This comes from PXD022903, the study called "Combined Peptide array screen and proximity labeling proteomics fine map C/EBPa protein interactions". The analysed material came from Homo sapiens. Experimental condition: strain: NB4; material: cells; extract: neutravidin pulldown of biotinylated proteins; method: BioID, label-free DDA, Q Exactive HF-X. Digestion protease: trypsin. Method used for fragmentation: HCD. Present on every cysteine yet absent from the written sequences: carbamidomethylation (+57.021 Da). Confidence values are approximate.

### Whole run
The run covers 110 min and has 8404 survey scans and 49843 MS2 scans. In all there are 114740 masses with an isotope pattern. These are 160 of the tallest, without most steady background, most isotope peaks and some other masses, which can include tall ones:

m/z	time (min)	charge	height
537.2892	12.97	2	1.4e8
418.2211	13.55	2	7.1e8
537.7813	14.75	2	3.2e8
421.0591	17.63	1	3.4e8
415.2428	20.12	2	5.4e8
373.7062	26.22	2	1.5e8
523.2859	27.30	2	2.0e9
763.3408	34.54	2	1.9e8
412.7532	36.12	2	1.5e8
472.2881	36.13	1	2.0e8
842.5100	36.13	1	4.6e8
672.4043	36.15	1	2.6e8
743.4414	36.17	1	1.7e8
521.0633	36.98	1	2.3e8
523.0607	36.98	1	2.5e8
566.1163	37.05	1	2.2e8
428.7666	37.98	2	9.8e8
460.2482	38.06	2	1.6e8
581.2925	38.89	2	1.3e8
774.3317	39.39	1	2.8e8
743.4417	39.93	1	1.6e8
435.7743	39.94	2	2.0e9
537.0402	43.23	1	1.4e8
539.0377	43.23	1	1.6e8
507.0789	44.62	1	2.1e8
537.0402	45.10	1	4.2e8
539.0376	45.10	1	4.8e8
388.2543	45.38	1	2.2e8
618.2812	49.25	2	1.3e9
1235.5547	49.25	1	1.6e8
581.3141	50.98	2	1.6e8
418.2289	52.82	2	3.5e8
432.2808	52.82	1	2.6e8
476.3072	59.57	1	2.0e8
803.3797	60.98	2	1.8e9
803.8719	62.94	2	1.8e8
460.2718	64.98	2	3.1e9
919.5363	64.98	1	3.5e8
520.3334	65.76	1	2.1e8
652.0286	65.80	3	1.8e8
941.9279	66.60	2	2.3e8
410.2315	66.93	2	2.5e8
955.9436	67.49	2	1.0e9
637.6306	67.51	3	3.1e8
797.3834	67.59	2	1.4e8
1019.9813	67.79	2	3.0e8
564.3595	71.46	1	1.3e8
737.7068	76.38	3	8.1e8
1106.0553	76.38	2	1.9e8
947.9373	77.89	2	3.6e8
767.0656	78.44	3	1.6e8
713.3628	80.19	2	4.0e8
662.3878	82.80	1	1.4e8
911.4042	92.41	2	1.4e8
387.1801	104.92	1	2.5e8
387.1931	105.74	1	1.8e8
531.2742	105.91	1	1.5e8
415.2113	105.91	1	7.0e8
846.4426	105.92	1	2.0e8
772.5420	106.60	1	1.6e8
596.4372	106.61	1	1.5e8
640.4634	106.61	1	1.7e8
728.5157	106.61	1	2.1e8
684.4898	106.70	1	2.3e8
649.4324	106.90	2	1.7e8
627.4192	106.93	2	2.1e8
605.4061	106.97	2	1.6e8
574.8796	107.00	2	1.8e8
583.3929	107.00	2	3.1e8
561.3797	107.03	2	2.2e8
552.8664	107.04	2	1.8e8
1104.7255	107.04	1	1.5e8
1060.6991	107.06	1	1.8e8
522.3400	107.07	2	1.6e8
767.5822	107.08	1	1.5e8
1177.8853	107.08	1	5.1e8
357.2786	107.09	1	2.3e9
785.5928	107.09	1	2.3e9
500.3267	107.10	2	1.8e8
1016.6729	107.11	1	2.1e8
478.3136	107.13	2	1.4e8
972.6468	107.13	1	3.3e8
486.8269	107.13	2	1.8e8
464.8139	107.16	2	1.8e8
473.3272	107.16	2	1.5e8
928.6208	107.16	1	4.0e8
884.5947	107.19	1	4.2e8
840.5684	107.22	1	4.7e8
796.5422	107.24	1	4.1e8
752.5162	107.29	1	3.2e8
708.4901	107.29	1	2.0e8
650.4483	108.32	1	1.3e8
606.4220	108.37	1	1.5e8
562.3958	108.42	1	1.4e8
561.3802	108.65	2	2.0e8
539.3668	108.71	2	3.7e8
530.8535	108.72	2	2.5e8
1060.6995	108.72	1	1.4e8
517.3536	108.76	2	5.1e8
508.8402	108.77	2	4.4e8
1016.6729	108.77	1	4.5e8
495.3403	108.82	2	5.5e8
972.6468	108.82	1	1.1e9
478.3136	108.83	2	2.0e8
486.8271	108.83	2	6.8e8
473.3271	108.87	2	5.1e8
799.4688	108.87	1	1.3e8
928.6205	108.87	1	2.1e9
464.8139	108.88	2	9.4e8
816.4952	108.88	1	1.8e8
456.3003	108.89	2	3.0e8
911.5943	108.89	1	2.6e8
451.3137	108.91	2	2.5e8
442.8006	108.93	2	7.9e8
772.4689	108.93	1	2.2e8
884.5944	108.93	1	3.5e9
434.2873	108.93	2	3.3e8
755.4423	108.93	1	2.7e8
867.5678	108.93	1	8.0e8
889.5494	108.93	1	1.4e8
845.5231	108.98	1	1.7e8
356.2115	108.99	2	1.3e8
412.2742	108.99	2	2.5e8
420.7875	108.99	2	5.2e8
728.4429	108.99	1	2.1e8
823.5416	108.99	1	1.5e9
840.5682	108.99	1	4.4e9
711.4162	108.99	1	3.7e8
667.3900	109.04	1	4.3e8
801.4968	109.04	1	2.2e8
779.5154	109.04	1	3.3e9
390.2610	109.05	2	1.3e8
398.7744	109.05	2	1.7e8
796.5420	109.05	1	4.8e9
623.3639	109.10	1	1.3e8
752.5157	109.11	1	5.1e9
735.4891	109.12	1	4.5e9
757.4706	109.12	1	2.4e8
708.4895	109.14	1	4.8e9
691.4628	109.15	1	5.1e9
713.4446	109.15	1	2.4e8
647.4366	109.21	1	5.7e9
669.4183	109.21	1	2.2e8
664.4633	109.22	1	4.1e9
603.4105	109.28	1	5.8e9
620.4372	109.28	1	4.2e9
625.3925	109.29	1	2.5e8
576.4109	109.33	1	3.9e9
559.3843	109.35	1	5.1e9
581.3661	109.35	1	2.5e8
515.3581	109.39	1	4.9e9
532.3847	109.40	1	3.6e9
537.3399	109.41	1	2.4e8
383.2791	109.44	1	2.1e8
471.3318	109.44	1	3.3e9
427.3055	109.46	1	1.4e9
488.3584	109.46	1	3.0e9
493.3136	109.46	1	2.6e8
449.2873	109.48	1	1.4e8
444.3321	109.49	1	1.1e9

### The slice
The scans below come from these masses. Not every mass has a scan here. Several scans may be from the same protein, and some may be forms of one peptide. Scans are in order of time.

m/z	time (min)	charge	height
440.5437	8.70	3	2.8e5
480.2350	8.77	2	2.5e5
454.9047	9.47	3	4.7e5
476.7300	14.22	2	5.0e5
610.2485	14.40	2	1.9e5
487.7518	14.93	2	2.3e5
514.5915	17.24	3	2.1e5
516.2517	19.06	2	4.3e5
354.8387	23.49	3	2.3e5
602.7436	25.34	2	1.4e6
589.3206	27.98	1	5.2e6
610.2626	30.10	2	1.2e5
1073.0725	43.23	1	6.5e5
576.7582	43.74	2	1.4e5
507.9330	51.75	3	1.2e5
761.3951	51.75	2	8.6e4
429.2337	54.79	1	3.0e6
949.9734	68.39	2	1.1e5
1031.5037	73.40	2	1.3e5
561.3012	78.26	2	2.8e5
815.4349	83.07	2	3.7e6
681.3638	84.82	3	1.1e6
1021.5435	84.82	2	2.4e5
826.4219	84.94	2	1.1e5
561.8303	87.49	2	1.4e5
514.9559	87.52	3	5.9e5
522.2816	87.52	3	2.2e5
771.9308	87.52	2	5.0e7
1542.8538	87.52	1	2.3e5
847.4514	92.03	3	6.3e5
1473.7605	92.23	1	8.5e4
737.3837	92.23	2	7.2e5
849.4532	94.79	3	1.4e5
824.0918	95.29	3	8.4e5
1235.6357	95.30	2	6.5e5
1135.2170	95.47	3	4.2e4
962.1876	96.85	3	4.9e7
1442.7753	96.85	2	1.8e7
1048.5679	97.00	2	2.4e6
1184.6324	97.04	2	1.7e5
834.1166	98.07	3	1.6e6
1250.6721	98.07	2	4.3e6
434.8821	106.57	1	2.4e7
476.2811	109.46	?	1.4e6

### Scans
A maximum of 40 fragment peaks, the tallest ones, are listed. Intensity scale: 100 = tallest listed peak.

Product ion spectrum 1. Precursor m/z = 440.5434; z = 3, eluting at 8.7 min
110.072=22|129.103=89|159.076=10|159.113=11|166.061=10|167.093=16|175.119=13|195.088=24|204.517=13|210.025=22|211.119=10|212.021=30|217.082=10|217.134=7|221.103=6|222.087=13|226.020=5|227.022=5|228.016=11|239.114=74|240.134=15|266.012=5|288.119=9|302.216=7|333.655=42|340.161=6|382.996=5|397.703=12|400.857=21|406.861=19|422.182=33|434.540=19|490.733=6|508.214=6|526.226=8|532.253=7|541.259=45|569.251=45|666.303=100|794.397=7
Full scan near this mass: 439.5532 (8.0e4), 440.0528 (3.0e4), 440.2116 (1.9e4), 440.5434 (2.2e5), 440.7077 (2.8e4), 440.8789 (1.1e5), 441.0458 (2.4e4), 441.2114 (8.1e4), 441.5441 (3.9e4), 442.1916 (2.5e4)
Top candidate: THTGEKPFSCR
Conf.: 0.99
Other contenders: none
Protein: a variant or close relative of Isoform 7 of Wilms tumor protein (WT1, P19544-7)
Peak annotations: 666.303 is y5; 239.114 is b2; 569.251 is y4; 541.259 is y9²⁺; 333.655 is y5²⁺; 422.182 is y3; 110.072 is imm. H; 406.861 is y10³⁺; 434.540 is p-H2O³⁺; 175.119 is y1; 397.703 is y6²⁺; 159.076 is int. TG; 211.119 is a2; 288.119 is int. TGE; 526.226 is b5; 532.253 is y9-H2O²⁺; 794.397 is y6; 340.161 is b3; 221.103 is b2-H2O; 508.214 is b5-H2O; 490.733 is y8²⁺

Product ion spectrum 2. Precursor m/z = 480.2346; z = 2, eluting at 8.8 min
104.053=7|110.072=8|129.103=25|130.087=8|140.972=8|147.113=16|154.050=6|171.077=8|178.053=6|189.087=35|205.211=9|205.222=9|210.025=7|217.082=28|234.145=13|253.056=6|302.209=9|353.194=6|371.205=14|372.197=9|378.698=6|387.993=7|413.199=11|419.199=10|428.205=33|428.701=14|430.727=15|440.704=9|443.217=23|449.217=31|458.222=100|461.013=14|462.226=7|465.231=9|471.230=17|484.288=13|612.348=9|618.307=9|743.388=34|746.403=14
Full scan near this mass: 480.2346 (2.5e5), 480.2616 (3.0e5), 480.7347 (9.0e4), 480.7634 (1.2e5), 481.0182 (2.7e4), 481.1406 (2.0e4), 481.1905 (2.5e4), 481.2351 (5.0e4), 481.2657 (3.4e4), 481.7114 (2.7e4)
Top candidate: SEMQIHSK
Conf.: 0.99
Other contenders: none
Protein: Zinc finger protein 384 (ZNF384, Q8TF68) (or a close relative)
Peak annotations: 189.087 is a2; 743.388 is y6; 428.205 is y7-NH3²⁺; 217.082 is b2; 129.103 is y1-H2O; 471.230 is p-H2O²⁺; 147.113 is y1; 371.205 is y3; 234.145 is y2; 484.288 is y4; 612.348 is y5; 372.197 is y6²⁺; 110.072 is imm. H; 130.087 is y1-NH3; 104.053 is imm. M; 353.194 is y3-H2O

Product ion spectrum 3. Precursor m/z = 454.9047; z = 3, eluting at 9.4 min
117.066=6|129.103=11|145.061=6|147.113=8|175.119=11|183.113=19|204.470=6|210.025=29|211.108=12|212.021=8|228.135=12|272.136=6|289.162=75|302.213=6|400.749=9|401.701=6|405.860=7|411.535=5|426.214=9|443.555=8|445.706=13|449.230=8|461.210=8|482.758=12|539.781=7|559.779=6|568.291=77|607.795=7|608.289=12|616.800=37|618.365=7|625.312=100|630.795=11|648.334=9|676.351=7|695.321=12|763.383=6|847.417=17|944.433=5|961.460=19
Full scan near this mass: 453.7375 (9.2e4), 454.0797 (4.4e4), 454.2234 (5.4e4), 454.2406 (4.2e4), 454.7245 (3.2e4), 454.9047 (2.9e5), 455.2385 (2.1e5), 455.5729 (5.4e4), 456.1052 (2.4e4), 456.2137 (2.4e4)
Top candidate: LNGNLRPHGDNR
Conf.: 0.99
Other contenders: none
Protein: Transcriptional repressor p66-beta (GATAD2B, Q8WXI9)
Peak annotations: 625.312 is y11²⁺; 568.291 is y10²⁺; 289.162 is y2; 616.800 is y11-NH3²⁺; 482.758 is y8²⁺; 211.108 is b2-NH3; 228.135 is b2; 695.321 is y6; 175.119 is y1; 426.214 is y7²⁺; 449.230 is p-NH3³⁺; 461.210 is y4; 539.781 is y9²⁺; 272.136 is y2-NH3; 559.779 is y10-NH3²⁺

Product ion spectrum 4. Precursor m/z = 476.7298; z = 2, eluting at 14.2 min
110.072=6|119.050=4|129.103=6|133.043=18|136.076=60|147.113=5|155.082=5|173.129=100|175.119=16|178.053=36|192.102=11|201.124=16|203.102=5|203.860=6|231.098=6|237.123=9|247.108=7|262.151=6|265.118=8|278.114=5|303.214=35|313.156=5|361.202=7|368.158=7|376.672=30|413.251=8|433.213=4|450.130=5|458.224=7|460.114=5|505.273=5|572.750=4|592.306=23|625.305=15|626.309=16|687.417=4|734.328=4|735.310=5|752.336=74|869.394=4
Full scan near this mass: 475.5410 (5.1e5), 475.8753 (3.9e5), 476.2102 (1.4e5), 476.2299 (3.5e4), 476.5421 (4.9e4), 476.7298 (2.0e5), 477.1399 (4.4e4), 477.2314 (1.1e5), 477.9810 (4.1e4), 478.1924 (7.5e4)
Top candidate: SICSSDKR
Conf.: 0.99
Other contenders: none
Protein: Histone deacetylase 1 (HDAC1, Q13547)
Peak annotations: 173.129 is a2; 752.336 is y6; 303.214 is y2; 376.672 is y6²⁺; 592.306 is y5; 133.043 is imm. C(cam); 175.119 is y1; 201.124 is b2; 368.158 is y6-NH3²⁺; 735.310 is y6-NH3; 450.130 is int. CSSD; 505.273 is y4; 734.328 is y6-H2O; 433.213 is y7²⁺

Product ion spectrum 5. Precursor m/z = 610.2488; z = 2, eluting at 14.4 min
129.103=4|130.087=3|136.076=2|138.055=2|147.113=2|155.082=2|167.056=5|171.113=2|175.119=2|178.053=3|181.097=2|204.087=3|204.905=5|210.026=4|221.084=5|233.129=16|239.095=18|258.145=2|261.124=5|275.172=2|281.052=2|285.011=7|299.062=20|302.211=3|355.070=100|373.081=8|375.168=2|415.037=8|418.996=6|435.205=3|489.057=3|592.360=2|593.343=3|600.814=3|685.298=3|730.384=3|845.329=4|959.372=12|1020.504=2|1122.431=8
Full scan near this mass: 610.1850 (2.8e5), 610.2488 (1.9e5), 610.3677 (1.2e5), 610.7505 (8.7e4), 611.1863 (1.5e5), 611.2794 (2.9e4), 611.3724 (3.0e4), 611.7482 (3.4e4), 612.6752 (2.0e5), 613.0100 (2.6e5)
Top candidate: PYNCSYCQK
Conf.: 0.99
Other contenders: none
Protein: Zinc finger protein 384 (ZNF384, Q8TF68)
Peak annotations: 233.129 is a2; 959.372 is y7; 1122.431 is y8; 261.124 is b2; 129.103 is y1-H2O; 845.329 is y6; 685.298 is y5; 435.205 is y3; 130.087 is y1-NH3; 136.076 is imm. Y; 375.168 is b3; 147.113 is y1; 258.145 is y2-NH3; 275.172 is y2

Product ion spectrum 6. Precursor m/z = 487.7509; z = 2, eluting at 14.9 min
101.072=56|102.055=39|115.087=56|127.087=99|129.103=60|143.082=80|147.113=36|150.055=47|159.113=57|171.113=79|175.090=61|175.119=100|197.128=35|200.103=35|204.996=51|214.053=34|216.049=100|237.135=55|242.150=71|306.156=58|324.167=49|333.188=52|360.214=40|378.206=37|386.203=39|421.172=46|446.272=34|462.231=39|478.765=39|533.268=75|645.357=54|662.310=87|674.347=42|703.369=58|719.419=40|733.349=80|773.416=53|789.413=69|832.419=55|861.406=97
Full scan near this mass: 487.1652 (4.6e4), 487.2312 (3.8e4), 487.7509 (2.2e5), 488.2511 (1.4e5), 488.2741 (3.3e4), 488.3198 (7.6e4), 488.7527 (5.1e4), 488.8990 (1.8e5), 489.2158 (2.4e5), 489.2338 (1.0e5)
Top candidate: LGAAEASAER
Conf.: 0.99
Other contenders: none
Protein: Isoform 7 of Wilms tumor protein (WT1, P19544-7)
Peak annotations: 175.119 is y1; 861.406 is y9; 662.310 is y6; 733.349 is y7; 171.113 is b2; 533.268 is y5; 242.150 is b3; 462.231 is y4; 102.055 is imm. E; 200.103 is int. GAA

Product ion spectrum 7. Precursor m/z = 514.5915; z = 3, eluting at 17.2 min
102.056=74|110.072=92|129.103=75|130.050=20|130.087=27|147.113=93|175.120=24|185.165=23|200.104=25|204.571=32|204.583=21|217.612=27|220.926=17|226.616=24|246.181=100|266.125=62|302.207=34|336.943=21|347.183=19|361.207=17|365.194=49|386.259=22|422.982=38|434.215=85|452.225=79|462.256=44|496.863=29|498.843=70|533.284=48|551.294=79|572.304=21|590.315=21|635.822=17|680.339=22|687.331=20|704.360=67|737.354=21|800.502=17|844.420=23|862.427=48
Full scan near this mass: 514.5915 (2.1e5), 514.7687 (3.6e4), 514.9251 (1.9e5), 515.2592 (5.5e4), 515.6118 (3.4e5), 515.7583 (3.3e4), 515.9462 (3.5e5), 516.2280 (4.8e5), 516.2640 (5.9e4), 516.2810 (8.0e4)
Top candidate: HQVSVEGTNQTDVK
Conf.: 0.99
Other contenders: none
Protein: Mediator of DNA damage checkpoint protein 1 (MDC1, Q14676)
Peak annotations: 246.181 is y2; 147.113 is y1; 110.072 is imm. H; 434.215 is b4-H2O; 551.294 is b5; 452.225 is b4; 129.103 is y1-H2O; 102.056 is imm. E; 704.360 is y6; 266.125 is b2; 365.194 is b3; 533.284 is b5-H2O; 862.427 is y8; 462.256 is y4; 130.087 is y1-NH3; 217.612 is b4-H2O²⁺; 226.616 is b4²⁺; 844.420 is y8-H2O; 680.339 is b6; 590.315 is y5; 572.304 is y5-H2O; 737.354 is b7; 687.331 is y6-NH3; 347.183 is b3-H2O; 361.207 is y3

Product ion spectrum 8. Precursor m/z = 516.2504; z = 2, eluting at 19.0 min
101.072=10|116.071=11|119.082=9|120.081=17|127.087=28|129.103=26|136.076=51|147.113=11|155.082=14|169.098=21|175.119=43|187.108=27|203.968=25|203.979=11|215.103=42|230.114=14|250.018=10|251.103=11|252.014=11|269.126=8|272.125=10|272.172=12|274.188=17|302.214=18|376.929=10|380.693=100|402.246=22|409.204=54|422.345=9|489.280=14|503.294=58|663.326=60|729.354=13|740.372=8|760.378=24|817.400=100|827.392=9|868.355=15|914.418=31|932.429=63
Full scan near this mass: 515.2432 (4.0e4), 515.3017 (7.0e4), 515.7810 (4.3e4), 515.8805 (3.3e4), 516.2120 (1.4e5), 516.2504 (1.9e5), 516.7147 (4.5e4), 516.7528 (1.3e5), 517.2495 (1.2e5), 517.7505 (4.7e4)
Top candidate: VDGPCTQVR
Conf.: 0.99
Other contenders: none
Protein: Large ribosomal subunit protein eL14 (RPL14, P50914)
Peak annotations: 380.693 is y6²⁺; 817.400 is y7; 932.429 is y8; 663.326 is y5; 503.294 is y4; 409.204 is y7²⁺; 175.119 is y1; 215.103 is b2; 914.418 is y8-H2O; 127.087 is int. GP-CO; 187.108 is a2; 760.378 is y6; 402.246 is y3; 274.188 is y2; 230.114 is int. TQ; 155.082 is int. GP; 272.125 is b3; 101.072 is imm. Q

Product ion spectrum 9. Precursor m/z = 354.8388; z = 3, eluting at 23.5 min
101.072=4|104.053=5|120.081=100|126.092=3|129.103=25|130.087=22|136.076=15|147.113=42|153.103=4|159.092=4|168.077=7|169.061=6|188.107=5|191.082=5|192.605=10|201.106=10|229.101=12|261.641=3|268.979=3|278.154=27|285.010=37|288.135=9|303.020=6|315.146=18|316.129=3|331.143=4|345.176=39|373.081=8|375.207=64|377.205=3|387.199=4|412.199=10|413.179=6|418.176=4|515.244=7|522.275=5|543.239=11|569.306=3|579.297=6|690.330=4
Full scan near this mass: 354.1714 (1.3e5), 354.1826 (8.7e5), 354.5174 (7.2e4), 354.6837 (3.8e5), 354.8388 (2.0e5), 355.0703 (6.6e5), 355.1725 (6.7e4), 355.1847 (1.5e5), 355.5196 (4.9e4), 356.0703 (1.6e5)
Top candidate: YWGSGLHDK
Conf.: 0.90
Other contenders: none
Protein: Serine/threonine-protein kinase VRK1 (VRK1, Q99986)
Peak annotations: 147.113 is y1; 129.103 is y1-H2O; 130.087 is y1-NH3; 136.076 is imm. Y; 159.092 is imm. W; 569.306 is y5

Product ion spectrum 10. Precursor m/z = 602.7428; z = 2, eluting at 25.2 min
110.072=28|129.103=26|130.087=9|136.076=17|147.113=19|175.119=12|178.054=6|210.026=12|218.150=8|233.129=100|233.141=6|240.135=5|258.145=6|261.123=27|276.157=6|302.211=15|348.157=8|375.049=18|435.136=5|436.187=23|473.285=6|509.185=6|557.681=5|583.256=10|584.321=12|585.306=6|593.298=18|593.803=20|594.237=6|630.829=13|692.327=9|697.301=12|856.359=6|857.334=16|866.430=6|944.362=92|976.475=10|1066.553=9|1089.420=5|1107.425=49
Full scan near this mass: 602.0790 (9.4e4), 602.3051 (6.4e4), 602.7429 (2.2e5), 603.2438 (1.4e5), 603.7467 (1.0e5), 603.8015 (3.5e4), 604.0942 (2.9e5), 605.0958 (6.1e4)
Top candidate: PYSCNFCEK
Conf.: 0.99
Other contenders: none
Protein: Zinc finger protein 384 (ZNF384, Q8TF68)
Peak annotations: 233.129 is a2; 944.362 is y7; 1107.425 is y8; 261.123 is b2; 129.103 is y1-H2O; 436.187 is y3; 147.113 is y1; 136.076 is imm. Y; 857.334 is y6; 697.301 is y5; 583.256 is y4; 130.087 is y1-NH3; 348.157 is b3; 276.157 is y2; 509.185 is int. SCNF; 258.145 is y2-H2O; 1089.420 is y8-H2O

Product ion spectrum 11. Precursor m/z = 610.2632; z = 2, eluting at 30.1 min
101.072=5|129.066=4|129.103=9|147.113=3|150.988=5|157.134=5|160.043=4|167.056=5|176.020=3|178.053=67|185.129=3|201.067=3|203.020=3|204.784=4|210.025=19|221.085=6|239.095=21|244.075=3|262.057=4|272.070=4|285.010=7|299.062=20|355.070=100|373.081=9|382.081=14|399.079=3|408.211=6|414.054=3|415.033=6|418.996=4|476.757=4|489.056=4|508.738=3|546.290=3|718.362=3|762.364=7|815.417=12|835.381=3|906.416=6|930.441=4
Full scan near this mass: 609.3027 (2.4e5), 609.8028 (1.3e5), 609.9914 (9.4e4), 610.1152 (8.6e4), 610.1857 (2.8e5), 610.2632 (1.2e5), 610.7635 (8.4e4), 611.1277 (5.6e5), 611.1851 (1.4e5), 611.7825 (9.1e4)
Top candidate: ECDPAELEEK
Conf.: 0.90
Other contenders: none
Protein: Mediator of DNA damage checkpoint protein 1 (MDC1, Q14676)
Peak annotations: 815.417 is y7; 129.103 is y1-H2O; 408.211 is y7²⁺; 930.441 is y8; 272.070 is b2-H2O; 147.113 is y1; 718.362 is y6

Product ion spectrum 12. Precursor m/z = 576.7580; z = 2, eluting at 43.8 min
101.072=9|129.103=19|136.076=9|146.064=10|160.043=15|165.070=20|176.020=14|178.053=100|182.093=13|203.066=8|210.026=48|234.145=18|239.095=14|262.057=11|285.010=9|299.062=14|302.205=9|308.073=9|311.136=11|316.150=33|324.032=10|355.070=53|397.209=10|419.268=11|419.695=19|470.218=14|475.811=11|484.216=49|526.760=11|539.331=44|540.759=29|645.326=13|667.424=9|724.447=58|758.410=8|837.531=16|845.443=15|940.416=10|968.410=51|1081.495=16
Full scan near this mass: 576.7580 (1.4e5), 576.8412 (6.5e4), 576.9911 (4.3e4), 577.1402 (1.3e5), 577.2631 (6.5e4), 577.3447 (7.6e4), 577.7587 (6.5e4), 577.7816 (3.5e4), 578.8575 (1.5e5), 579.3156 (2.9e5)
Top candidate: M(ox)CSLTFYSK
Conf.: 0.90
Other contenders: none
Protein: Zinc finger protein 384 (ZNF384, Q8TF68)
Peak annotations: 129.103 is y1-H2O; 234.145 is y2; 845.443 is y7; 645.326 is y5; 397.209 is y3; 136.076 is imm. Y; 308.073 is b2; 758.410 is y6

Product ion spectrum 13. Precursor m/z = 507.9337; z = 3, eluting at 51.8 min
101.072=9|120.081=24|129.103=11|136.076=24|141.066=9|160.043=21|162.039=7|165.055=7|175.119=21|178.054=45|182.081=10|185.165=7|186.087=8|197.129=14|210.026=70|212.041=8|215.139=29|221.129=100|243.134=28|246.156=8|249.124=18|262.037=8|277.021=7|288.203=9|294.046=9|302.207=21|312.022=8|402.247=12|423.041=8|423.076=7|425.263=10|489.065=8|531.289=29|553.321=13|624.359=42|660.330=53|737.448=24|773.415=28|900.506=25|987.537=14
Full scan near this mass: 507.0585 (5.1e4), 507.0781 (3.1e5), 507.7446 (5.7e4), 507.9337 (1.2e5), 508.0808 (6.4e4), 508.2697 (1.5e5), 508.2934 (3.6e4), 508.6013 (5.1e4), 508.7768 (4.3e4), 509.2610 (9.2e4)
Top candidate: TFANTSYLAQHLR
Conf.: 0.99
Other contenders: none
Protein: Zinc finger protein 384 (ZNF384, Q8TF68)
Peak annotations: 221.129 is a2; 624.359 is y5; 900.506 is y7; 120.081 is imm. F; 136.076 is imm. Y; 737.448 is y6; 175.119 is y1; 249.124 is b2; 987.537 is y8; 553.321 is y4; 425.263 is y3; 101.072 is imm. Q; 288.203 is y2

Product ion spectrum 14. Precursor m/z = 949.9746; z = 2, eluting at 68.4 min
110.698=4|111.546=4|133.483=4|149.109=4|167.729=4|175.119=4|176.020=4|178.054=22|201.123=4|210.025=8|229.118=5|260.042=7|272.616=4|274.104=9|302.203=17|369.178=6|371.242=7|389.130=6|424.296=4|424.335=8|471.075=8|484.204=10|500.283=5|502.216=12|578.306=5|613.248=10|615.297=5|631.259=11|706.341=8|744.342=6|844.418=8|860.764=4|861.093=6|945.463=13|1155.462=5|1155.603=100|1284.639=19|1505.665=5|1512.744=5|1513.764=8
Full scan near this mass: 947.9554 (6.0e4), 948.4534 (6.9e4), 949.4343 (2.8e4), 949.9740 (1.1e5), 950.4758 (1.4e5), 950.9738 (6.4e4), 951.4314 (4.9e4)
Top candidate: IDSADLEPITSQEEPVR
Conf.: 0.99
Other contenders: none
Protein: CTP synthase 1 (CTPS1, P17812)
Peak annotations: 1155.603 is y10; 1284.639 is y11; 945.463 is y8; 502.216 is b5; 484.204 is b5-H2O; 274.104 is int. DSA; 844.418 is y7; 371.242 is y3; 369.178 is b4-H2O; 389.130 is int. DSAD; 744.342 is b7; 500.283 is y4; 615.297 is b6; 229.118 is b2; 1512.744 is y13; 578.306 is y10²⁺; 201.123 is a2; 175.119 is y1

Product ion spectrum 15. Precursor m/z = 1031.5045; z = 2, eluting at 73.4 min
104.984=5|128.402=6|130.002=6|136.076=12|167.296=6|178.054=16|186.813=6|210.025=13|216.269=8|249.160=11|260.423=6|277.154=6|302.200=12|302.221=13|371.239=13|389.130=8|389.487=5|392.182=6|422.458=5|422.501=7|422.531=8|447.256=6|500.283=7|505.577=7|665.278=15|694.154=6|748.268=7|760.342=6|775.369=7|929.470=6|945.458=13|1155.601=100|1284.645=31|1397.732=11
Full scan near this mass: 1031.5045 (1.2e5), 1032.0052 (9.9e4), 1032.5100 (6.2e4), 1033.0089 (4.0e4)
Against scan 14, the neutral mass is about 163.06 Da heavier. Shared peaks include that scan's y3, y4, y8, y10 and y11. Shifted by that mass: scan 14's b2 to 392.182 (b3 here), b5 to 665.278 (b6 here).
Top candidate: YIDSADLEPITSQEEPVR
Conf.: 0.90
Other contenders: none
Protein: CTP synthase 1 (CTPS1, P17812)
Peak annotations: 1155.601 is y10; 1284.645 is y11; 665.278 is b6; 945.458 is y8; 371.239 is y3; 136.076 is imm. Y; 249.160 is a2; 1397.732 is y12; 389.130 is int. DSAD; 500.283 is y4; 392.182 is b3; 277.154 is b2

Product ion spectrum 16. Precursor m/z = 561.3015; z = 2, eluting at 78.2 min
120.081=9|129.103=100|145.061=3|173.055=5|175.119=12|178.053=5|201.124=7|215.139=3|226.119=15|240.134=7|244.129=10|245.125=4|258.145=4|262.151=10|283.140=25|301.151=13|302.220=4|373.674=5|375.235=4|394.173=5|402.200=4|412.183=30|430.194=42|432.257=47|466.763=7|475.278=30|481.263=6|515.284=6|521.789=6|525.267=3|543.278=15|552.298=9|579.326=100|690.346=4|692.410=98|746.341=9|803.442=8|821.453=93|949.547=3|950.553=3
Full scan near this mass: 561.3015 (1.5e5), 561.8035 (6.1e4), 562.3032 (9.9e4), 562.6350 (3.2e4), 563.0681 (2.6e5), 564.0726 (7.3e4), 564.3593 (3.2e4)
Top candidate: GDKEIFGISR
Conf.: 0.99
Other contenders: none
Protein: Bifunctional ligase/repressor BirA (birA, P06709, Escherichia coli), a common contaminant
Peak annotations: 579.326 is y5; 692.410 is y6; 821.453 is y7; 432.257 is y4; 430.194 is b4; 475.278 is y8²⁺; 412.183 is b4-H2O; 283.140 is b3-H2O; 543.278 is b5; 301.151 is b3; 175.119 is y1; 262.151 is y2; 244.129 is int. DK; 552.298 is p-H2O²⁺; 120.081 is imm. F; 803.442 is y7-H2O; 201.124 is int. IS; 240.134 is int. KE-H2O; 466.763 is y8-NH3²⁺; 515.284 is a5; 173.055 is b2; 375.235 is y3; 690.346 is b6; 402.200 is a4; 258.145 is int. KE; 245.125 is y2-NH3; 950.553 is y8 M+1; 949.547 is y8; 145.061 is a2; 525.267 is b5-H2O

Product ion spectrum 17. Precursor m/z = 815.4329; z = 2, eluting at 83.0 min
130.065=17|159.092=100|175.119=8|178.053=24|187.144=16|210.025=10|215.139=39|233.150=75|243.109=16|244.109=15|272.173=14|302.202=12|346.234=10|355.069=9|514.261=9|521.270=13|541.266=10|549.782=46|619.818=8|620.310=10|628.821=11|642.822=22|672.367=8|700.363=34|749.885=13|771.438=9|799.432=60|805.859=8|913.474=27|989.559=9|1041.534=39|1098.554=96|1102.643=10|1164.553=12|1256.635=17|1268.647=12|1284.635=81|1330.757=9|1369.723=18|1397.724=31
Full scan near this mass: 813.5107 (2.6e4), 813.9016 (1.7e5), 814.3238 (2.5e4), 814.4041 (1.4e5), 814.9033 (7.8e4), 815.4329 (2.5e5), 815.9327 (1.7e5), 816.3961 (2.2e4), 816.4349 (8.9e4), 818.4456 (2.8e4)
Top candidate: RVEESVVNQGWITL
Conf.: 0.99
Other contenders: none
Protein: Bifunctional ligase/repressor BirA (birA, P06709, Escherichia coli), a common contaminant
Peak annotations: 159.092 is imm. W; 1098.554 is b10; 1284.635 is b11; 233.150 is y2; 799.432 is b7; 549.782 is b10²⁺; 1041.534 is b9; 215.139 is y2-H2O; 700.363 is b6; 1397.724 is b12; 913.474 is b8; 642.822 is b11²⁺; 1369.723 is a12; 1256.635 is a11; 243.109 is int. NQ; 244.109 is int. GW; 749.885 is b13²⁺; 521.270 is b9²⁺; 541.266 is b10-NH3²⁺; 346.234 is y3; 771.438 is a7; 514.261 is b4; 672.367 is a6

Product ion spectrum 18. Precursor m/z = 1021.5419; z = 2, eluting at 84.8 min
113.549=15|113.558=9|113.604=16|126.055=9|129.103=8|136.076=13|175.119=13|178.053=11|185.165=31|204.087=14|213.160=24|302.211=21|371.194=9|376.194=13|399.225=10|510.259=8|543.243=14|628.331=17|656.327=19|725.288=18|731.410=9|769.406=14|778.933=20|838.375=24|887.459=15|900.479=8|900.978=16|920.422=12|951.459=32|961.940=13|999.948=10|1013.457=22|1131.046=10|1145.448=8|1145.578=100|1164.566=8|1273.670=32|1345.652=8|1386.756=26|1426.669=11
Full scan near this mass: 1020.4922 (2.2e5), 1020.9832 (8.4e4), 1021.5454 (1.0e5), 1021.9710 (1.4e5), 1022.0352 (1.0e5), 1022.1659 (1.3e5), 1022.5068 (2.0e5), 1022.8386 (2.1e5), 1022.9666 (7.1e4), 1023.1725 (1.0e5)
Top candidate: LEQDGIIKPWMGGEISLR
Conf.: 0.99
Other contenders: none
Protein: Bifunctional ligase/repressor BirA (birA, P06709, Escherichia coli), a common contaminant
Peak annotations: 1145.578 is y10; 1273.670 is y11; 1386.756 is y12; 778.933 is y14²⁺; 656.327 is b6; 628.331 is y11-H2O²⁺; 900.978 is y16²⁺ M+1; 769.406 is b7; 543.243 is b5; 175.119 is y1; 399.225 is int. DGII; 731.410 is y7; 371.194 is b3; 900.479 is y16²⁺

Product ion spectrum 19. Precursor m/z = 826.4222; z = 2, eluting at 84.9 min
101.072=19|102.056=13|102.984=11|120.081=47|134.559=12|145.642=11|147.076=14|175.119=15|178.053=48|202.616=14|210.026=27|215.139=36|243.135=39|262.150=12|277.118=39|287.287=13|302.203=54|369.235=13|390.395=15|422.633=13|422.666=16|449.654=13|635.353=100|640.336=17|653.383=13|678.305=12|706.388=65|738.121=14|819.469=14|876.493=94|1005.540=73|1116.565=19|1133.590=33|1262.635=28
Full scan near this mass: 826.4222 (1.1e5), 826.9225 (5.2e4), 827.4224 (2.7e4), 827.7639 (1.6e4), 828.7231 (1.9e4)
Top candidate: ELFEQEGLAPYLSR
Conf.: 0.99
Other contenders: none
Protein: Bifunctional ligase/repressor BirA (birA, P06709, Escherichia coli), a common contaminant
Peak annotations: 635.353 is y5; 876.493 is y8; 1005.540 is y9; 706.388 is y6; 120.081 is imm. F; 277.118 is int. FE; 243.135 is b2; 215.139 is a2; 1133.590 is y10; 1262.635 is y11; 1116.565 is y10-NH3; 101.072 is imm. Q; 175.119 is y1; 819.469 is y7; 102.056 is a1; 262.150 is y2

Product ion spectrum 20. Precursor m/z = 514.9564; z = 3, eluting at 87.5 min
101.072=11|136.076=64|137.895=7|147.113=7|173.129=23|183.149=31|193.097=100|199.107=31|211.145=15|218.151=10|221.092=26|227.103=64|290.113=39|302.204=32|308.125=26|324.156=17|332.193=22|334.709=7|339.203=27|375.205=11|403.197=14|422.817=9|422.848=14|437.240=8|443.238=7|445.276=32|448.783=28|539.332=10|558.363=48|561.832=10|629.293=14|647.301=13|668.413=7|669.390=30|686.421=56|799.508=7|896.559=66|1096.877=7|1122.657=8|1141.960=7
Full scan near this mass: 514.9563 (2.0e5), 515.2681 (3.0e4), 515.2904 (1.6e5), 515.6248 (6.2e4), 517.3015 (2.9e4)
Top candidate: GYSLPEPIQLLNAK
Conf.: 0.99
Other contenders: none
Protein: Bifunctional ligase/repressor BirA (birA, P06709, Escherichia coli), a common contaminant
Peak annotations: 193.097 is a2; 896.559 is y8; 136.076 is imm. Y; 227.103 is int. PE; 686.421 is y6; 558.363 is y5; 290.113 is b3-H2O; 445.276 is y4; 183.149 is int. LP-CO; 199.107 is int. PE-CO; 669.390 is y6-NH3; 448.783 is y8²⁺; 339.203 is int. PIQ; 221.092 is b2; 308.125 is b3; 332.193 is y3; 324.156 is int. PEP; 211.145 is int. LP; 403.197 is b4-H2O; 629.293 is b6-H2O; 647.301 is b6; 101.072 is imm. Q; 218.151 is y2; 561.832 is y10²⁺; 1122.657 is y10; 437.240 is int. LPEP; 799.508 is y7; 147.113 is y1

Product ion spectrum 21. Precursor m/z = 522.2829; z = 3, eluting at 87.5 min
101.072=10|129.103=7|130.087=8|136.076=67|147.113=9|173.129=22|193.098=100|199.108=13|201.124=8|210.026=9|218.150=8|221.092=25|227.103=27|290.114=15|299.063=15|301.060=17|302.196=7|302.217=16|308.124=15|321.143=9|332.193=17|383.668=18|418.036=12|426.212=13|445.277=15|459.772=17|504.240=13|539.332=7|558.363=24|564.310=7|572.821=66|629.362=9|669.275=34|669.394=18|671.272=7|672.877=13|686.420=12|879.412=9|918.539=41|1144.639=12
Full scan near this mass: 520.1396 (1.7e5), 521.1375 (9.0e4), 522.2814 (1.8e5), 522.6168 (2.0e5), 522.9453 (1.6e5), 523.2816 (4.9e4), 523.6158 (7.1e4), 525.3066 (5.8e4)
Top candidate: unidentified

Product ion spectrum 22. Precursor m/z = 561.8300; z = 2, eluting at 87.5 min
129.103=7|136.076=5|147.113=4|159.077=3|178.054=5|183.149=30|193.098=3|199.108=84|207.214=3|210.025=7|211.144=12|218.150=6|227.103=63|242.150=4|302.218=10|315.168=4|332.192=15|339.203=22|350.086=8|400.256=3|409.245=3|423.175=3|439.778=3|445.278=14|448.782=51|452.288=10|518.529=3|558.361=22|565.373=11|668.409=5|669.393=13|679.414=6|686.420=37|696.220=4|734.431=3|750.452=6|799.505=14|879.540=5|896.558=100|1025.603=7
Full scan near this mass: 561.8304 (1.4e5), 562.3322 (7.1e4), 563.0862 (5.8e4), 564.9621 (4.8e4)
Compared with scan 20, this peptide measures about 420.20 Da lighter. The peaks in common include scan 20's y2, y3, y4, y5, y6, y7, y8 and y8²⁺. Moved by the same mass: scan 20's b6 to 227.103 (b2 here).
Top candidate: PEPIQLLNAK
Conf.: 0.99
Other contenders: none
Protein: Bifunctional ligase/repressor BirA (birA, P06709, Escherichia coli), a common contaminant
Peak annotations: 896.558 is y8; 199.108 is a2; 227.103 is b2; 448.782 is y8²⁺; 686.420 is y6; 183.149 is int. PI-CO; 558.361 is y5; 339.203 is int. PIQ; 332.192 is y3; 445.278 is y4; 799.505 is y7; 669.393 is y6-NH3; 211.144 is int. PI; 565.373 is int. PIQLL; 452.288 is int. PIQL; 129.103 is y1-H2O; 1025.603 is y9; 218.150 is y2; 679.414 is int. PIQLLN; 147.113 is y1; 315.168 is y3-NH3; 242.150 is int. IQ; 400.256 is y7²⁺

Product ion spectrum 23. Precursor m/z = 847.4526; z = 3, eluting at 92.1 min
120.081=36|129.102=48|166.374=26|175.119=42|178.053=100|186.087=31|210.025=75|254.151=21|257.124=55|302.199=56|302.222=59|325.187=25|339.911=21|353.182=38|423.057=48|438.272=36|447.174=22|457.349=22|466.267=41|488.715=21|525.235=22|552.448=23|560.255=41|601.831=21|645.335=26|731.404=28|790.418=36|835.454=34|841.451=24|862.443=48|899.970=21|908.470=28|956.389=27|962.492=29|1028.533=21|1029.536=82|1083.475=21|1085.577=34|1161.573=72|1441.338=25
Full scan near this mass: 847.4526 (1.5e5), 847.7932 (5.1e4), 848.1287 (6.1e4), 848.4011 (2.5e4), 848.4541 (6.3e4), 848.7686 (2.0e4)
Top candidate: QGALLLEQDGIIKPW(ox)MGGEISLR
Conf.: 0.30
Other contenders: QGALLLEQDGIIKPWM(ox)GGEISLR (0.05)
Protein: Bifunctional ligase/repressor BirA (birA, P06709, Escherichia coli), a common contaminant, if the peptide is right
Peak annotations under the best match: 1029.536 is y18²⁺; 1161.573 is y10; 257.124 is b3; 862.443 is y8; 175.119 is y1; 466.267 is b5-NH3; 353.182 is b4-NH3; 186.087 is b2; 908.470 is y16²⁺; 731.404 is y7; 645.335 is y11²⁺; 841.451 is p-H2O³⁺

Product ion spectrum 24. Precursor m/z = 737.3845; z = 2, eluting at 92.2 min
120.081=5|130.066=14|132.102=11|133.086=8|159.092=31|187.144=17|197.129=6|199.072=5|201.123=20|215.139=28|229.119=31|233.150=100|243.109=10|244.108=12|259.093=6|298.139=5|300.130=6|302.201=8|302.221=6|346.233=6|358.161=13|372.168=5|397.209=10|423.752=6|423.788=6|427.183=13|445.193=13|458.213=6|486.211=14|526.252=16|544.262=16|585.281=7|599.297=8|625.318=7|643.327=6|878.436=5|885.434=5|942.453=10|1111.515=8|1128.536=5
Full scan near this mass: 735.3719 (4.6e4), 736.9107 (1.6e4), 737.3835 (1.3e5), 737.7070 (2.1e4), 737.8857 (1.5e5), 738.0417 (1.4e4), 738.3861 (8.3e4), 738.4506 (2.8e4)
Relative to scan 17, the neutral mass is about 156.10 Da lighter. The peaks in common include that scan's y2 and y3. Shifted by that mass: scan 17's b4 to 358.161 (b3 here), b6 to 544.262 (b5 here), b7 to 643.327 (b6 here), b9 to 885.434 (b8 here), b10 to 942.453 (b9 here).
Top candidate: VEESVVNQGWITL
Conf.: 0.99
Other contenders: none
Protein: Bifunctional ligase/repressor BirA (birA, P06709, Escherichia coli), a common contaminant
Peak annotations: 233.150 is y2; 159.092 is imm. W; 229.119 is b2; 215.139 is y2-H2O; 201.123 is a2; 526.252 is b5-H2O; 544.262 is b5; 486.211 is int. NQGW; 445.193 is b4; 427.183 is b4-H2O; 358.161 is b3; 244.108 is int. GW; 132.102 is y1; 942.453 is b9; 243.109 is int. NQ; 1111.515 is b10-NH3; 625.318 is b6-H2O; 643.327 is b6; 300.130 is int. NQG; 259.093 is int. EE; 346.233 is y3; 885.434 is b8; 372.168 is int. QGW; 1128.536 is b10

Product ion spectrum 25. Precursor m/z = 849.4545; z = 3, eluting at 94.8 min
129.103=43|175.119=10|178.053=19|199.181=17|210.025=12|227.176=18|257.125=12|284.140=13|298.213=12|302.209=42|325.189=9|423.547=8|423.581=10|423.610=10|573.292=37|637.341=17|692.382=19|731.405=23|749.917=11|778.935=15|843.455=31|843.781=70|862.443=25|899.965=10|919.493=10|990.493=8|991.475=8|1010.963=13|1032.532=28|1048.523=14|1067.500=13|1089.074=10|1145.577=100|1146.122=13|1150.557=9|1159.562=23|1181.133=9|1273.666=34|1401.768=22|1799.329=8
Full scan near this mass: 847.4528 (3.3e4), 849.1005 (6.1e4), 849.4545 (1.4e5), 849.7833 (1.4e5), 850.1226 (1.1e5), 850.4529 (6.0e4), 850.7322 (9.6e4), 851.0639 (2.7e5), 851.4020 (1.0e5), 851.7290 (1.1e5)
Against scan 18, this peptide measures about 504.27 Da heavier. The peaks in common include that scan's y1, y7, y10 and y14²⁺. Shifted by that mass: that scan's b7 to 1273.666 (b12 here).
Top candidate: QGALLLEQDGIIKPWMGGEISLR, carrying a sodium ion in place of a proton (+21.982 Da) at an undetermined site
Conf.: 0.90
Other contenders: none
Protein: Bifunctional ligase/repressor BirA (birA, P06709, Escherichia coli), a common contaminant
Peak annotations: 1145.577 is y10; 843.781 is p-NH3³⁺; 573.292 is y10²⁺; 1273.666 is b12; 843.455 is p-H2O³⁺; 1032.532 is y18²⁺; 862.443 is y8; 731.405 is y7; 1401.768 is b13; 692.382 is b13-H2O²⁺; 227.176 is int. LL; 637.341 is y11²⁺; 199.181 is int. LL-CO; 778.935 is y14²⁺; 1048.523 is y9; 284.140 is int. PW; 298.213 is int. ALL; 257.125 is b3; 749.917 is b14²⁺; 899.965 is b16-NH3²⁺; 1089.074 is y19²⁺; 175.119 is y1; 1181.133 is y21²⁺; 990.493 is b9

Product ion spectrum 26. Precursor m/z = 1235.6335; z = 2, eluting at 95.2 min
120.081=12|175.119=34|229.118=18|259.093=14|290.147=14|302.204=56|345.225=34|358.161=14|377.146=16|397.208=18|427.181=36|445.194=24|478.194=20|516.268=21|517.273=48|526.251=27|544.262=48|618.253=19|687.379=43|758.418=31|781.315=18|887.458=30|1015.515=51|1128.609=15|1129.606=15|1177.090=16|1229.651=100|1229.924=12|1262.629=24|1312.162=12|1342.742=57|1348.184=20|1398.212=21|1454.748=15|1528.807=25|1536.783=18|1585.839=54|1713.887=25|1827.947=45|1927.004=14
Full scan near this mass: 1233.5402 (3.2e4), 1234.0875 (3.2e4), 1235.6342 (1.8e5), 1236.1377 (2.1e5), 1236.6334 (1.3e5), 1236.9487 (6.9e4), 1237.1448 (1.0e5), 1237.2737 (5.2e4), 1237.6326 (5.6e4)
Compared with scan 24, this peptide measures about 996.50 Da heavier. Recurring here: scan 24's b2, b3, b4 and b5. Shifted by that mass: that scan's y1 to 1128.609 (y10 here), y2 to 1229.651 (y11 here), y3 to 1342.742 (y12 here).
Top candidate: VEESVVNQGWITLQEAGINLDR
Conf.: 0.99
Other contenders: none
Protein: Bifunctional ligase/repressor BirA (birA, P06709, Escherichia coli), a common contaminant
Peak annotations: 1229.651 is y11; 1342.742 is y12; 1585.839 is y14; 1015.515 is y9; 544.262 is b5; 517.273 is y4; 1827.947 is y16; 687.379 is y6; 427.181 is b4-H2O; 175.119 is y1; 758.418 is y7; 887.458 is y8; 526.251 is b5-H2O; 1528.807 is y13; 1713.887 is y15; 445.194 is b4; 516.268 is a5; 229.118 is b2; 1177.090 is y21-H2O²⁺; 1129.606 is y10 M+1; 1128.609 is y10; 358.161 is b3; 1927.004 is y17; 290.147 is y2; 259.093 is int. EE

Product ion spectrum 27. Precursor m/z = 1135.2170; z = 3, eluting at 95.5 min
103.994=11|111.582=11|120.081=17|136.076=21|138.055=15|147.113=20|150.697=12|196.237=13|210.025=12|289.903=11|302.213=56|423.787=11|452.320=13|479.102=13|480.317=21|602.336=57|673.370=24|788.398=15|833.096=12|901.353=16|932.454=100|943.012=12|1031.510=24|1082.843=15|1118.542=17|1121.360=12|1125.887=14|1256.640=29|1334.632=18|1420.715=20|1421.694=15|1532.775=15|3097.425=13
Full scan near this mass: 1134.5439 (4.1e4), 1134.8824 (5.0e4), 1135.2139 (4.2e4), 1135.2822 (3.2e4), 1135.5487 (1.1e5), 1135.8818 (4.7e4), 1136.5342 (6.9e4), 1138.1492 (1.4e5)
Top candidate: VGLPIGQGGFGCIYLADM(ox)NSSESVGSDAPCVVK selected as M+3
Conf.: 0.85
Other contenders: none
Protein: Serine/threonine-protein kinase VRK1 (VRK1, Q99986)
Peak annotations: 932.454 is y9; 602.336 is y5; 1256.640 is b13; 1031.510 is y10; 673.370 is y6; 136.076 is imm. Y; 480.317 is b5; 147.113 is y1; 1334.632 is y13; 1118.542 is y11; 120.081 is imm. F; 788.398 is y7; 1532.775 is b15; 452.320 is a5

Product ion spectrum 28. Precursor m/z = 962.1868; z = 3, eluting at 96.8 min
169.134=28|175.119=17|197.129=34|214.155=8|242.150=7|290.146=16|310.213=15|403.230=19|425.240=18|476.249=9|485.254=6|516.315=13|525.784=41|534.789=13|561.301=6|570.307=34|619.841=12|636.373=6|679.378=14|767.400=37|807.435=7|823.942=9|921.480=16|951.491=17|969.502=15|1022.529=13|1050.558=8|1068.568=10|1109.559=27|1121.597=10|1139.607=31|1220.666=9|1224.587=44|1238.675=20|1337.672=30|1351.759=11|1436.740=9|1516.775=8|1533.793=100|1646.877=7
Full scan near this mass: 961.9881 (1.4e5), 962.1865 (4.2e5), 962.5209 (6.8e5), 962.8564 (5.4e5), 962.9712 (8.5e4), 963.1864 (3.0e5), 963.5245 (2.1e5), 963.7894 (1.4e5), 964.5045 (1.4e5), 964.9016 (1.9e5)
Top candidate: QILGQLDGGSVAVLPVIDSTNQYLLDR
Conf.: 0.99
Other contenders: none
Protein: Bifunctional ligase/repressor BirA (birA, P06709, Escherichia coli), a common contaminant
Peak annotations: 1533.793 is y13; 1224.587 is y10; 767.400 is y13²⁺; 197.129 is int. PV; 1139.607 is b12; 1337.672 is y11; 169.134 is int. PV-CO; 1109.559 is y9; 1238.675 is b13; 403.230 is y3; 425.240 is int. PVID; 951.491 is b10-H2O; 175.119 is y1; 921.480 is y7; 290.146 is y2; 969.502 is b10; 310.213 is int. VLP; 679.378 is y5; 1022.529 is y8; 516.315 is y4; 1351.759 is b14; 1121.597 is b12-H2O; 1068.568 is b11; 823.942 is y14²⁺; 1220.666 is b13-H2O; 1436.740 is y12; 1050.558 is b11-H2O; 1516.775 is y13-NH3; 214.155 is a2; 1646.877 is y14; 807.435 is y6; 242.150 is b2; 636.373 is b6-NH3

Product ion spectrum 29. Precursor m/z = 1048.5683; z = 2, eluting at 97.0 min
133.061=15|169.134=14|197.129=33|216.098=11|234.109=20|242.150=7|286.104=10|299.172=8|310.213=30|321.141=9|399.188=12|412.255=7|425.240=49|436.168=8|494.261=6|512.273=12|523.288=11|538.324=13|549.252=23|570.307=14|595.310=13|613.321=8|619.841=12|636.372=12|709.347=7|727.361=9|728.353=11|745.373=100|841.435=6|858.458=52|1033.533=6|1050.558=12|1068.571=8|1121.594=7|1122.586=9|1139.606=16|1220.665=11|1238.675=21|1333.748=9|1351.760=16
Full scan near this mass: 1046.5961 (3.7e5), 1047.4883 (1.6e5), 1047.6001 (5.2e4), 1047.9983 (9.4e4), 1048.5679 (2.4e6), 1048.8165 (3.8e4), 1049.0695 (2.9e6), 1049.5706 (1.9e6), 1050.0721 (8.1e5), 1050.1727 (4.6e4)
Compared with scan 28, this peptide measures about 788.42 Da lighter. The peaks in common include that scan's b2, b11, b12, b13 and b14. Moved by the same mass: that scan's y7 to 133.061 (y1 here), y8 to 234.109 (y2 here), y9 to 321.141 (y3 here), y10 to 436.168 (y4 here), y11 to 549.252 (y5 here).
Top candidate: QILGQLDGGSVAVLPVIDSTN
Conf.: 0.99
Other contenders: none
Protein: Bifunctional ligase/repressor BirA (birA, P06709, Escherichia coli), a common contaminant
Peak annotations: 745.373 is y7; 858.458 is y8; 425.240 is int. PVID; 197.129 is int. PV; 310.213 is int. VLP; 549.252 is y5; 1238.675 is b13; 234.109 is y2; 1351.760 is b14; 1139.606 is b12; 133.061 is y1; 169.134 is int. PV-CO; 1050.558 is b11-H2O; 512.273 is int. PVIDS; 636.372 is b6-NH3; 1220.665 is b13-H2O; 216.098 is y2-H2O; 728.353 is y7-NH3; 523.288 is b5-NH3; 1333.748 is b14-H2O; 727.361 is y7-H2O; 321.141 is y3; 1122.586 is b12-NH3; 299.172 is int. LGQ; 436.168 is y4; 613.321 is int. PVIDST; 1068.571 is b11; 412.255 is b4; 242.150 is b2; 1121.594 is b12-H2O; 841.435 is y8-NH3

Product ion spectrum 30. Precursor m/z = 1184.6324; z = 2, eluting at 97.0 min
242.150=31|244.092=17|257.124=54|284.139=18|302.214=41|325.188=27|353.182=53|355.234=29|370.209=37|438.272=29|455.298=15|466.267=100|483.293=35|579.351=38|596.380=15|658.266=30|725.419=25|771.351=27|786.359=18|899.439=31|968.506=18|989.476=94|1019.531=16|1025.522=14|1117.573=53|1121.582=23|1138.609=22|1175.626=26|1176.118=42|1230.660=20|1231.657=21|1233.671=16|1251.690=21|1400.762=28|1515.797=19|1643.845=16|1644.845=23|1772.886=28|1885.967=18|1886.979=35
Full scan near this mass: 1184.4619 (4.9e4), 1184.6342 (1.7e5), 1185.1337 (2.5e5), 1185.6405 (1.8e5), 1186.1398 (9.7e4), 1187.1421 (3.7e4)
Top candidate: QGALLLEQDGIIKPWMGGEISL
Conf.: 0.99
Other contenders: none
Protein: Bifunctional ligase/repressor BirA (birA, P06709, Escherichia coli), a common contaminant
Peak annotations: 466.267 is b5-NH3; 989.476 is y9; 257.124 is b3; 353.182 is b4-NH3; 1117.573 is y10; 1176.118 is p-NH3²⁺; 579.351 is b6-NH3; 370.209 is b4; 483.293 is b5; 1886.979 is y17 M+1; 242.150 is int. GAL; 658.266 is int. PWMGGE; 355.234 is int. GALL; 1400.762 is y13; 1772.886 is y16; 1175.626 is p-H2O²⁺; 725.419 is b7; 1121.582 is b11-NH3; 1644.845 is y15 M+1; 1138.609 is b11; 1251.690 is b12; 1231.657 is y11 M+1; 1230.660 is y11; 1515.797 is y14; 284.139 is int. PW; 968.506 is b9; 1885.967 is y17; 244.092 is int. QD; 1643.845 is y15; 1233.671 is b12-H2O; 596.380 is b6; 455.298 is a5; 1025.522 is b10

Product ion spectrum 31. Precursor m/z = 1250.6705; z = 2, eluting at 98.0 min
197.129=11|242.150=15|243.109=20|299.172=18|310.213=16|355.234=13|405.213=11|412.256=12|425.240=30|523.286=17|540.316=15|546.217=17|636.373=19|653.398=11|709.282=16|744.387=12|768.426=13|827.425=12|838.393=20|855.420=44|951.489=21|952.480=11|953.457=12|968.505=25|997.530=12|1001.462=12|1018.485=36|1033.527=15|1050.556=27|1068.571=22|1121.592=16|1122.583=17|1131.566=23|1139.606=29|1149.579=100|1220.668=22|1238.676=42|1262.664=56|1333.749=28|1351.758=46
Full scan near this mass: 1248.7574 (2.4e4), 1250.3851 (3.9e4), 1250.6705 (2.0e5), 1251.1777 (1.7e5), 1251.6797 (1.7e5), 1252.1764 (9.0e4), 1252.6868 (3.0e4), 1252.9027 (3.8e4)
Relative to scan 28, this peptide measures about 384.21 Da lighter. Shared peaks include that scan's b2, b11, b12, b13 and b14. Shifted by that mass: scan 28's y11 to 953.457 (y8 here), y13 to 1149.579 (y10 here), y14 to 1262.664 (y11 here).
Top candidate: QILGQLDGGSVAVLPVIDSTNQYL
Conf.: 0.90
Other contenders: none
Protein: Bifunctional ligase/repressor BirA (birA, P06709, Escherichia coli), a common contaminant
Peak annotations: 1149.579 is y10; 1262.664 is y11; 1351.758 is b14; 1238.676 is b13; 425.240 is int. PVID; 1139.606 is b12; 1333.749 is b14-H2O; 1050.556 is b11-H2O; 1131.566 is y10-H2O; 1068.571 is b11; 1220.668 is b13-H2O; 951.489 is b10-H2O; 243.109 is int. NQ; 636.373 is b6-NH3; 299.172 is int. LGQ; 1122.583 is b12-NH3; 523.286 is b5-NH3; 1121.592 is b12-H2O; 310.213 is int. VLP; 242.150 is b2; 540.316 is b5; 768.426 is b7; 355.234 is b3; 953.457 is y8; 412.256 is b4; 197.129 is int. PV; 952.480 is b10-NH3; 653.398 is b6; 405.213 is y3-H2O

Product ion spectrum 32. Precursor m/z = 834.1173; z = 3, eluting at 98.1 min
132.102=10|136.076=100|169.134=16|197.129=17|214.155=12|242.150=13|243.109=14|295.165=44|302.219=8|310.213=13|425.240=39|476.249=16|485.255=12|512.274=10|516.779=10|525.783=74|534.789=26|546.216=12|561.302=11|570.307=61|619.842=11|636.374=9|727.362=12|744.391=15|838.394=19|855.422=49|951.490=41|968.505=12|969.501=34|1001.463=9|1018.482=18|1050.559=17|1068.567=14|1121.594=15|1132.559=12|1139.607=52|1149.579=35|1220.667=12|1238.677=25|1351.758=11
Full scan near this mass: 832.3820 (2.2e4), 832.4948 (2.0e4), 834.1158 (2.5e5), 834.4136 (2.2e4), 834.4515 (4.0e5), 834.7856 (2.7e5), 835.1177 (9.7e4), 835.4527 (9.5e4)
Same neutral mass as scan 31, at another charge and at about the same time. Recurring here: scan 31's b2, b11, b12, b13, b14 and y10.
Top candidate: QILGQLDGGSVAVLPVIDSTNQYL
Conf.: 0.90
Other contenders: none
Protein: Bifunctional ligase/repressor BirA (birA, P06709, Escherichia coli), a common contaminant
Peak annotations: 136.076 is imm. Y; 1139.607 is b12; 295.165 is y2; 951.490 is b10-H2O; 425.240 is int. PVID; 1149.579 is y10; 969.501 is b10; 1238.677 is b13; 197.129 is int. PV; 1050.559 is b11-H2O; 169.134 is int. PV-CO; 1121.594 is b12-H2O; 243.109 is int. NQ; 1068.567 is b11; 242.150 is b2; 310.213 is int. VLP; 1132.559 is y10-NH3; 1220.667 is b13-H2O; 214.155 is a2; 1351.758 is b14; 132.102 is y1; 512.274 is int. PVIDS; 636.374 is b6-NH3

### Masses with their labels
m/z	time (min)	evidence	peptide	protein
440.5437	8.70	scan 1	THTGEKPFSCR	a variant or close relative of WT1
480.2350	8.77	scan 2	SEMQIHSK	ZNF384 (or a close relative)
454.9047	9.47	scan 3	LNGNLRPHGDNR	GATAD2B
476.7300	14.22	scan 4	SICSSDKR	HDAC1
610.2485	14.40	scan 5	PYNCSYCQK	ZNF384
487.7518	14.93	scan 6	LGAAEASAER	WT1
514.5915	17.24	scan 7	HQVSVEGTNQTDVK	MDC1
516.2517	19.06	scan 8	VDGPCTQVR	RPL14
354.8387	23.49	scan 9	YWGSGLHDK	VRK1
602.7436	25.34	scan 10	PYSCNFCEK	ZNF384
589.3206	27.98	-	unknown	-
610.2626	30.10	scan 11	ECDPAELEEK	MDC1
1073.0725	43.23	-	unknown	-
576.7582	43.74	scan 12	M(ox)CSLTFYSK	ZNF384
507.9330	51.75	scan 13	TFANTSYLAQHLR	ZNF384
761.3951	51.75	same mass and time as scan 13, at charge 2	TFANTSYLAQHLR	ZNF384
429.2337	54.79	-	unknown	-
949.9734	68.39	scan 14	IDSADLEPITSQEEPVR	CTPS1
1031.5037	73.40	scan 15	YIDSADLEPITSQEEPVR	CTPS1
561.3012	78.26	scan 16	GDKEIFGISR	birA of Escherichia coli, a contaminant
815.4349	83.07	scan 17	RVEESVVNQGWITL	birA of Escherichia coli, a contaminant
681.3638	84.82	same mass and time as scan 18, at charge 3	LEQDGIIKPWMGGEISLR	birA of Escherichia coli, a contaminant
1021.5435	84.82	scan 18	LEQDGIIKPWMGGEISLR	birA of Escherichia coli, a contaminant
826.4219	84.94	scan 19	ELFEQEGLAPYLSR	birA of Escherichia coli, a contaminant
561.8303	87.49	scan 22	PEPIQLLNAK	birA of Escherichia coli, a contaminant
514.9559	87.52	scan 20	GYSLPEPIQLLNAK	birA of Escherichia coli, a contaminant
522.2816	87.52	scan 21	unknown	-
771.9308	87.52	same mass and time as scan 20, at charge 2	GYSLPEPIQLLNAK	birA of Escherichia coli, a contaminant
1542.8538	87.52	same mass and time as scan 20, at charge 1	GYSLPEPIQLLNAK	birA of Escherichia coli, a contaminant
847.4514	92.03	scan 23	QGALLLEQDGIIKPW(ox)MGGEISLR (only a guess)	birA of Escherichia coli, a contaminant, if the peptide is right
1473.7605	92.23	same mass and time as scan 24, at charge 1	VEESVVNQGWITL	birA of Escherichia coli, a contaminant
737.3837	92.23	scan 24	VEESVVNQGWITL	birA of Escherichia coli, a contaminant
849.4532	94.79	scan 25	QGALLLEQDGIIKPWMGGEISLR with a sodium ion in place of a proton (+21.982 Da); the site is not settled	birA of Escherichia coli, a contaminant
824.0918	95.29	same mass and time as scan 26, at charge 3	VEESVVNQGWITLQEAGINLDR	birA of Escherichia coli, a contaminant
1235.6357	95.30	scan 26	VEESVVNQGWITLQEAGINLDR	birA of Escherichia coli, a contaminant
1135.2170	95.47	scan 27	VGLPIGQGGFGCIYLADM(ox)NSSESVGSDAPCVVK selected as M+3	VRK1
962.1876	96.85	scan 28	QILGQLDGGSVAVLPVIDSTNQYLLDR	birA of Escherichia coli, a contaminant
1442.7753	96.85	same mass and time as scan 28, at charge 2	QILGQLDGGSVAVLPVIDSTNQYLLDR	birA of Escherichia coli, a contaminant
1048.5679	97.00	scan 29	QILGQLDGGSVAVLPVIDSTN	birA of Escherichia coli, a contaminant
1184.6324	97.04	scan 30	QGALLLEQDGIIKPWMGGEISL	birA of Escherichia coli, a contaminant
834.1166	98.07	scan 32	QILGQLDGGSVAVLPVIDSTNQYL	birA of Escherichia coli, a contaminant
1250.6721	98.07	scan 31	QILGQLDGGSVAVLPVIDSTNQYL	birA of Escherichia coli, a contaminant
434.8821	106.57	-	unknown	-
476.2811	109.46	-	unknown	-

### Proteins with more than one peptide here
- Scans 1 and 6: 2 peptides of Isoform 7 of Wilms tumor protein (WT1, P19544-7) or of its close relatives.
- Scans 2, 5, 10, 12 and 13: 5 peptides of Zinc finger protein 384 (ZNF384, Q8TF68). These scans cover residues 232-248, 283-291, 325-337 and 344-352 of its 577 residues. 1 of the peptides could also come from a close relative.
- Scans 7 and 11: 2 peptides of Mediator of DNA damage checkpoint protein 1 (MDC1, Q14676). These scans cover residues 541-554 and 927-936 of its 2089 residues.
- Scans 9 and 27: 2 peptides of Serine/threonine-protein kinase VRK1 (VRK1, Q99986). These scans cover residues 39-71 and 113-121 of its 396 residues.
- Scans 14 and 15: 2 peptides of CTP synthase 1 (CTPS1, P17812). These scans cover residues 336-353 of its 591 residues.
- Scans 16, 17, 18, 19, 20, 22, 24, 25, 26, 28, 29, 30, 31 and 32: 13 peptides of Bifunctional ligase/repressor BirA (birA, P06709, Escherichia coli), a common contaminant. These scans cover residues 57-97, 213-235, 251-264, 281-290 and 295-317 of its 321 residues. Scan 23 may belong here too.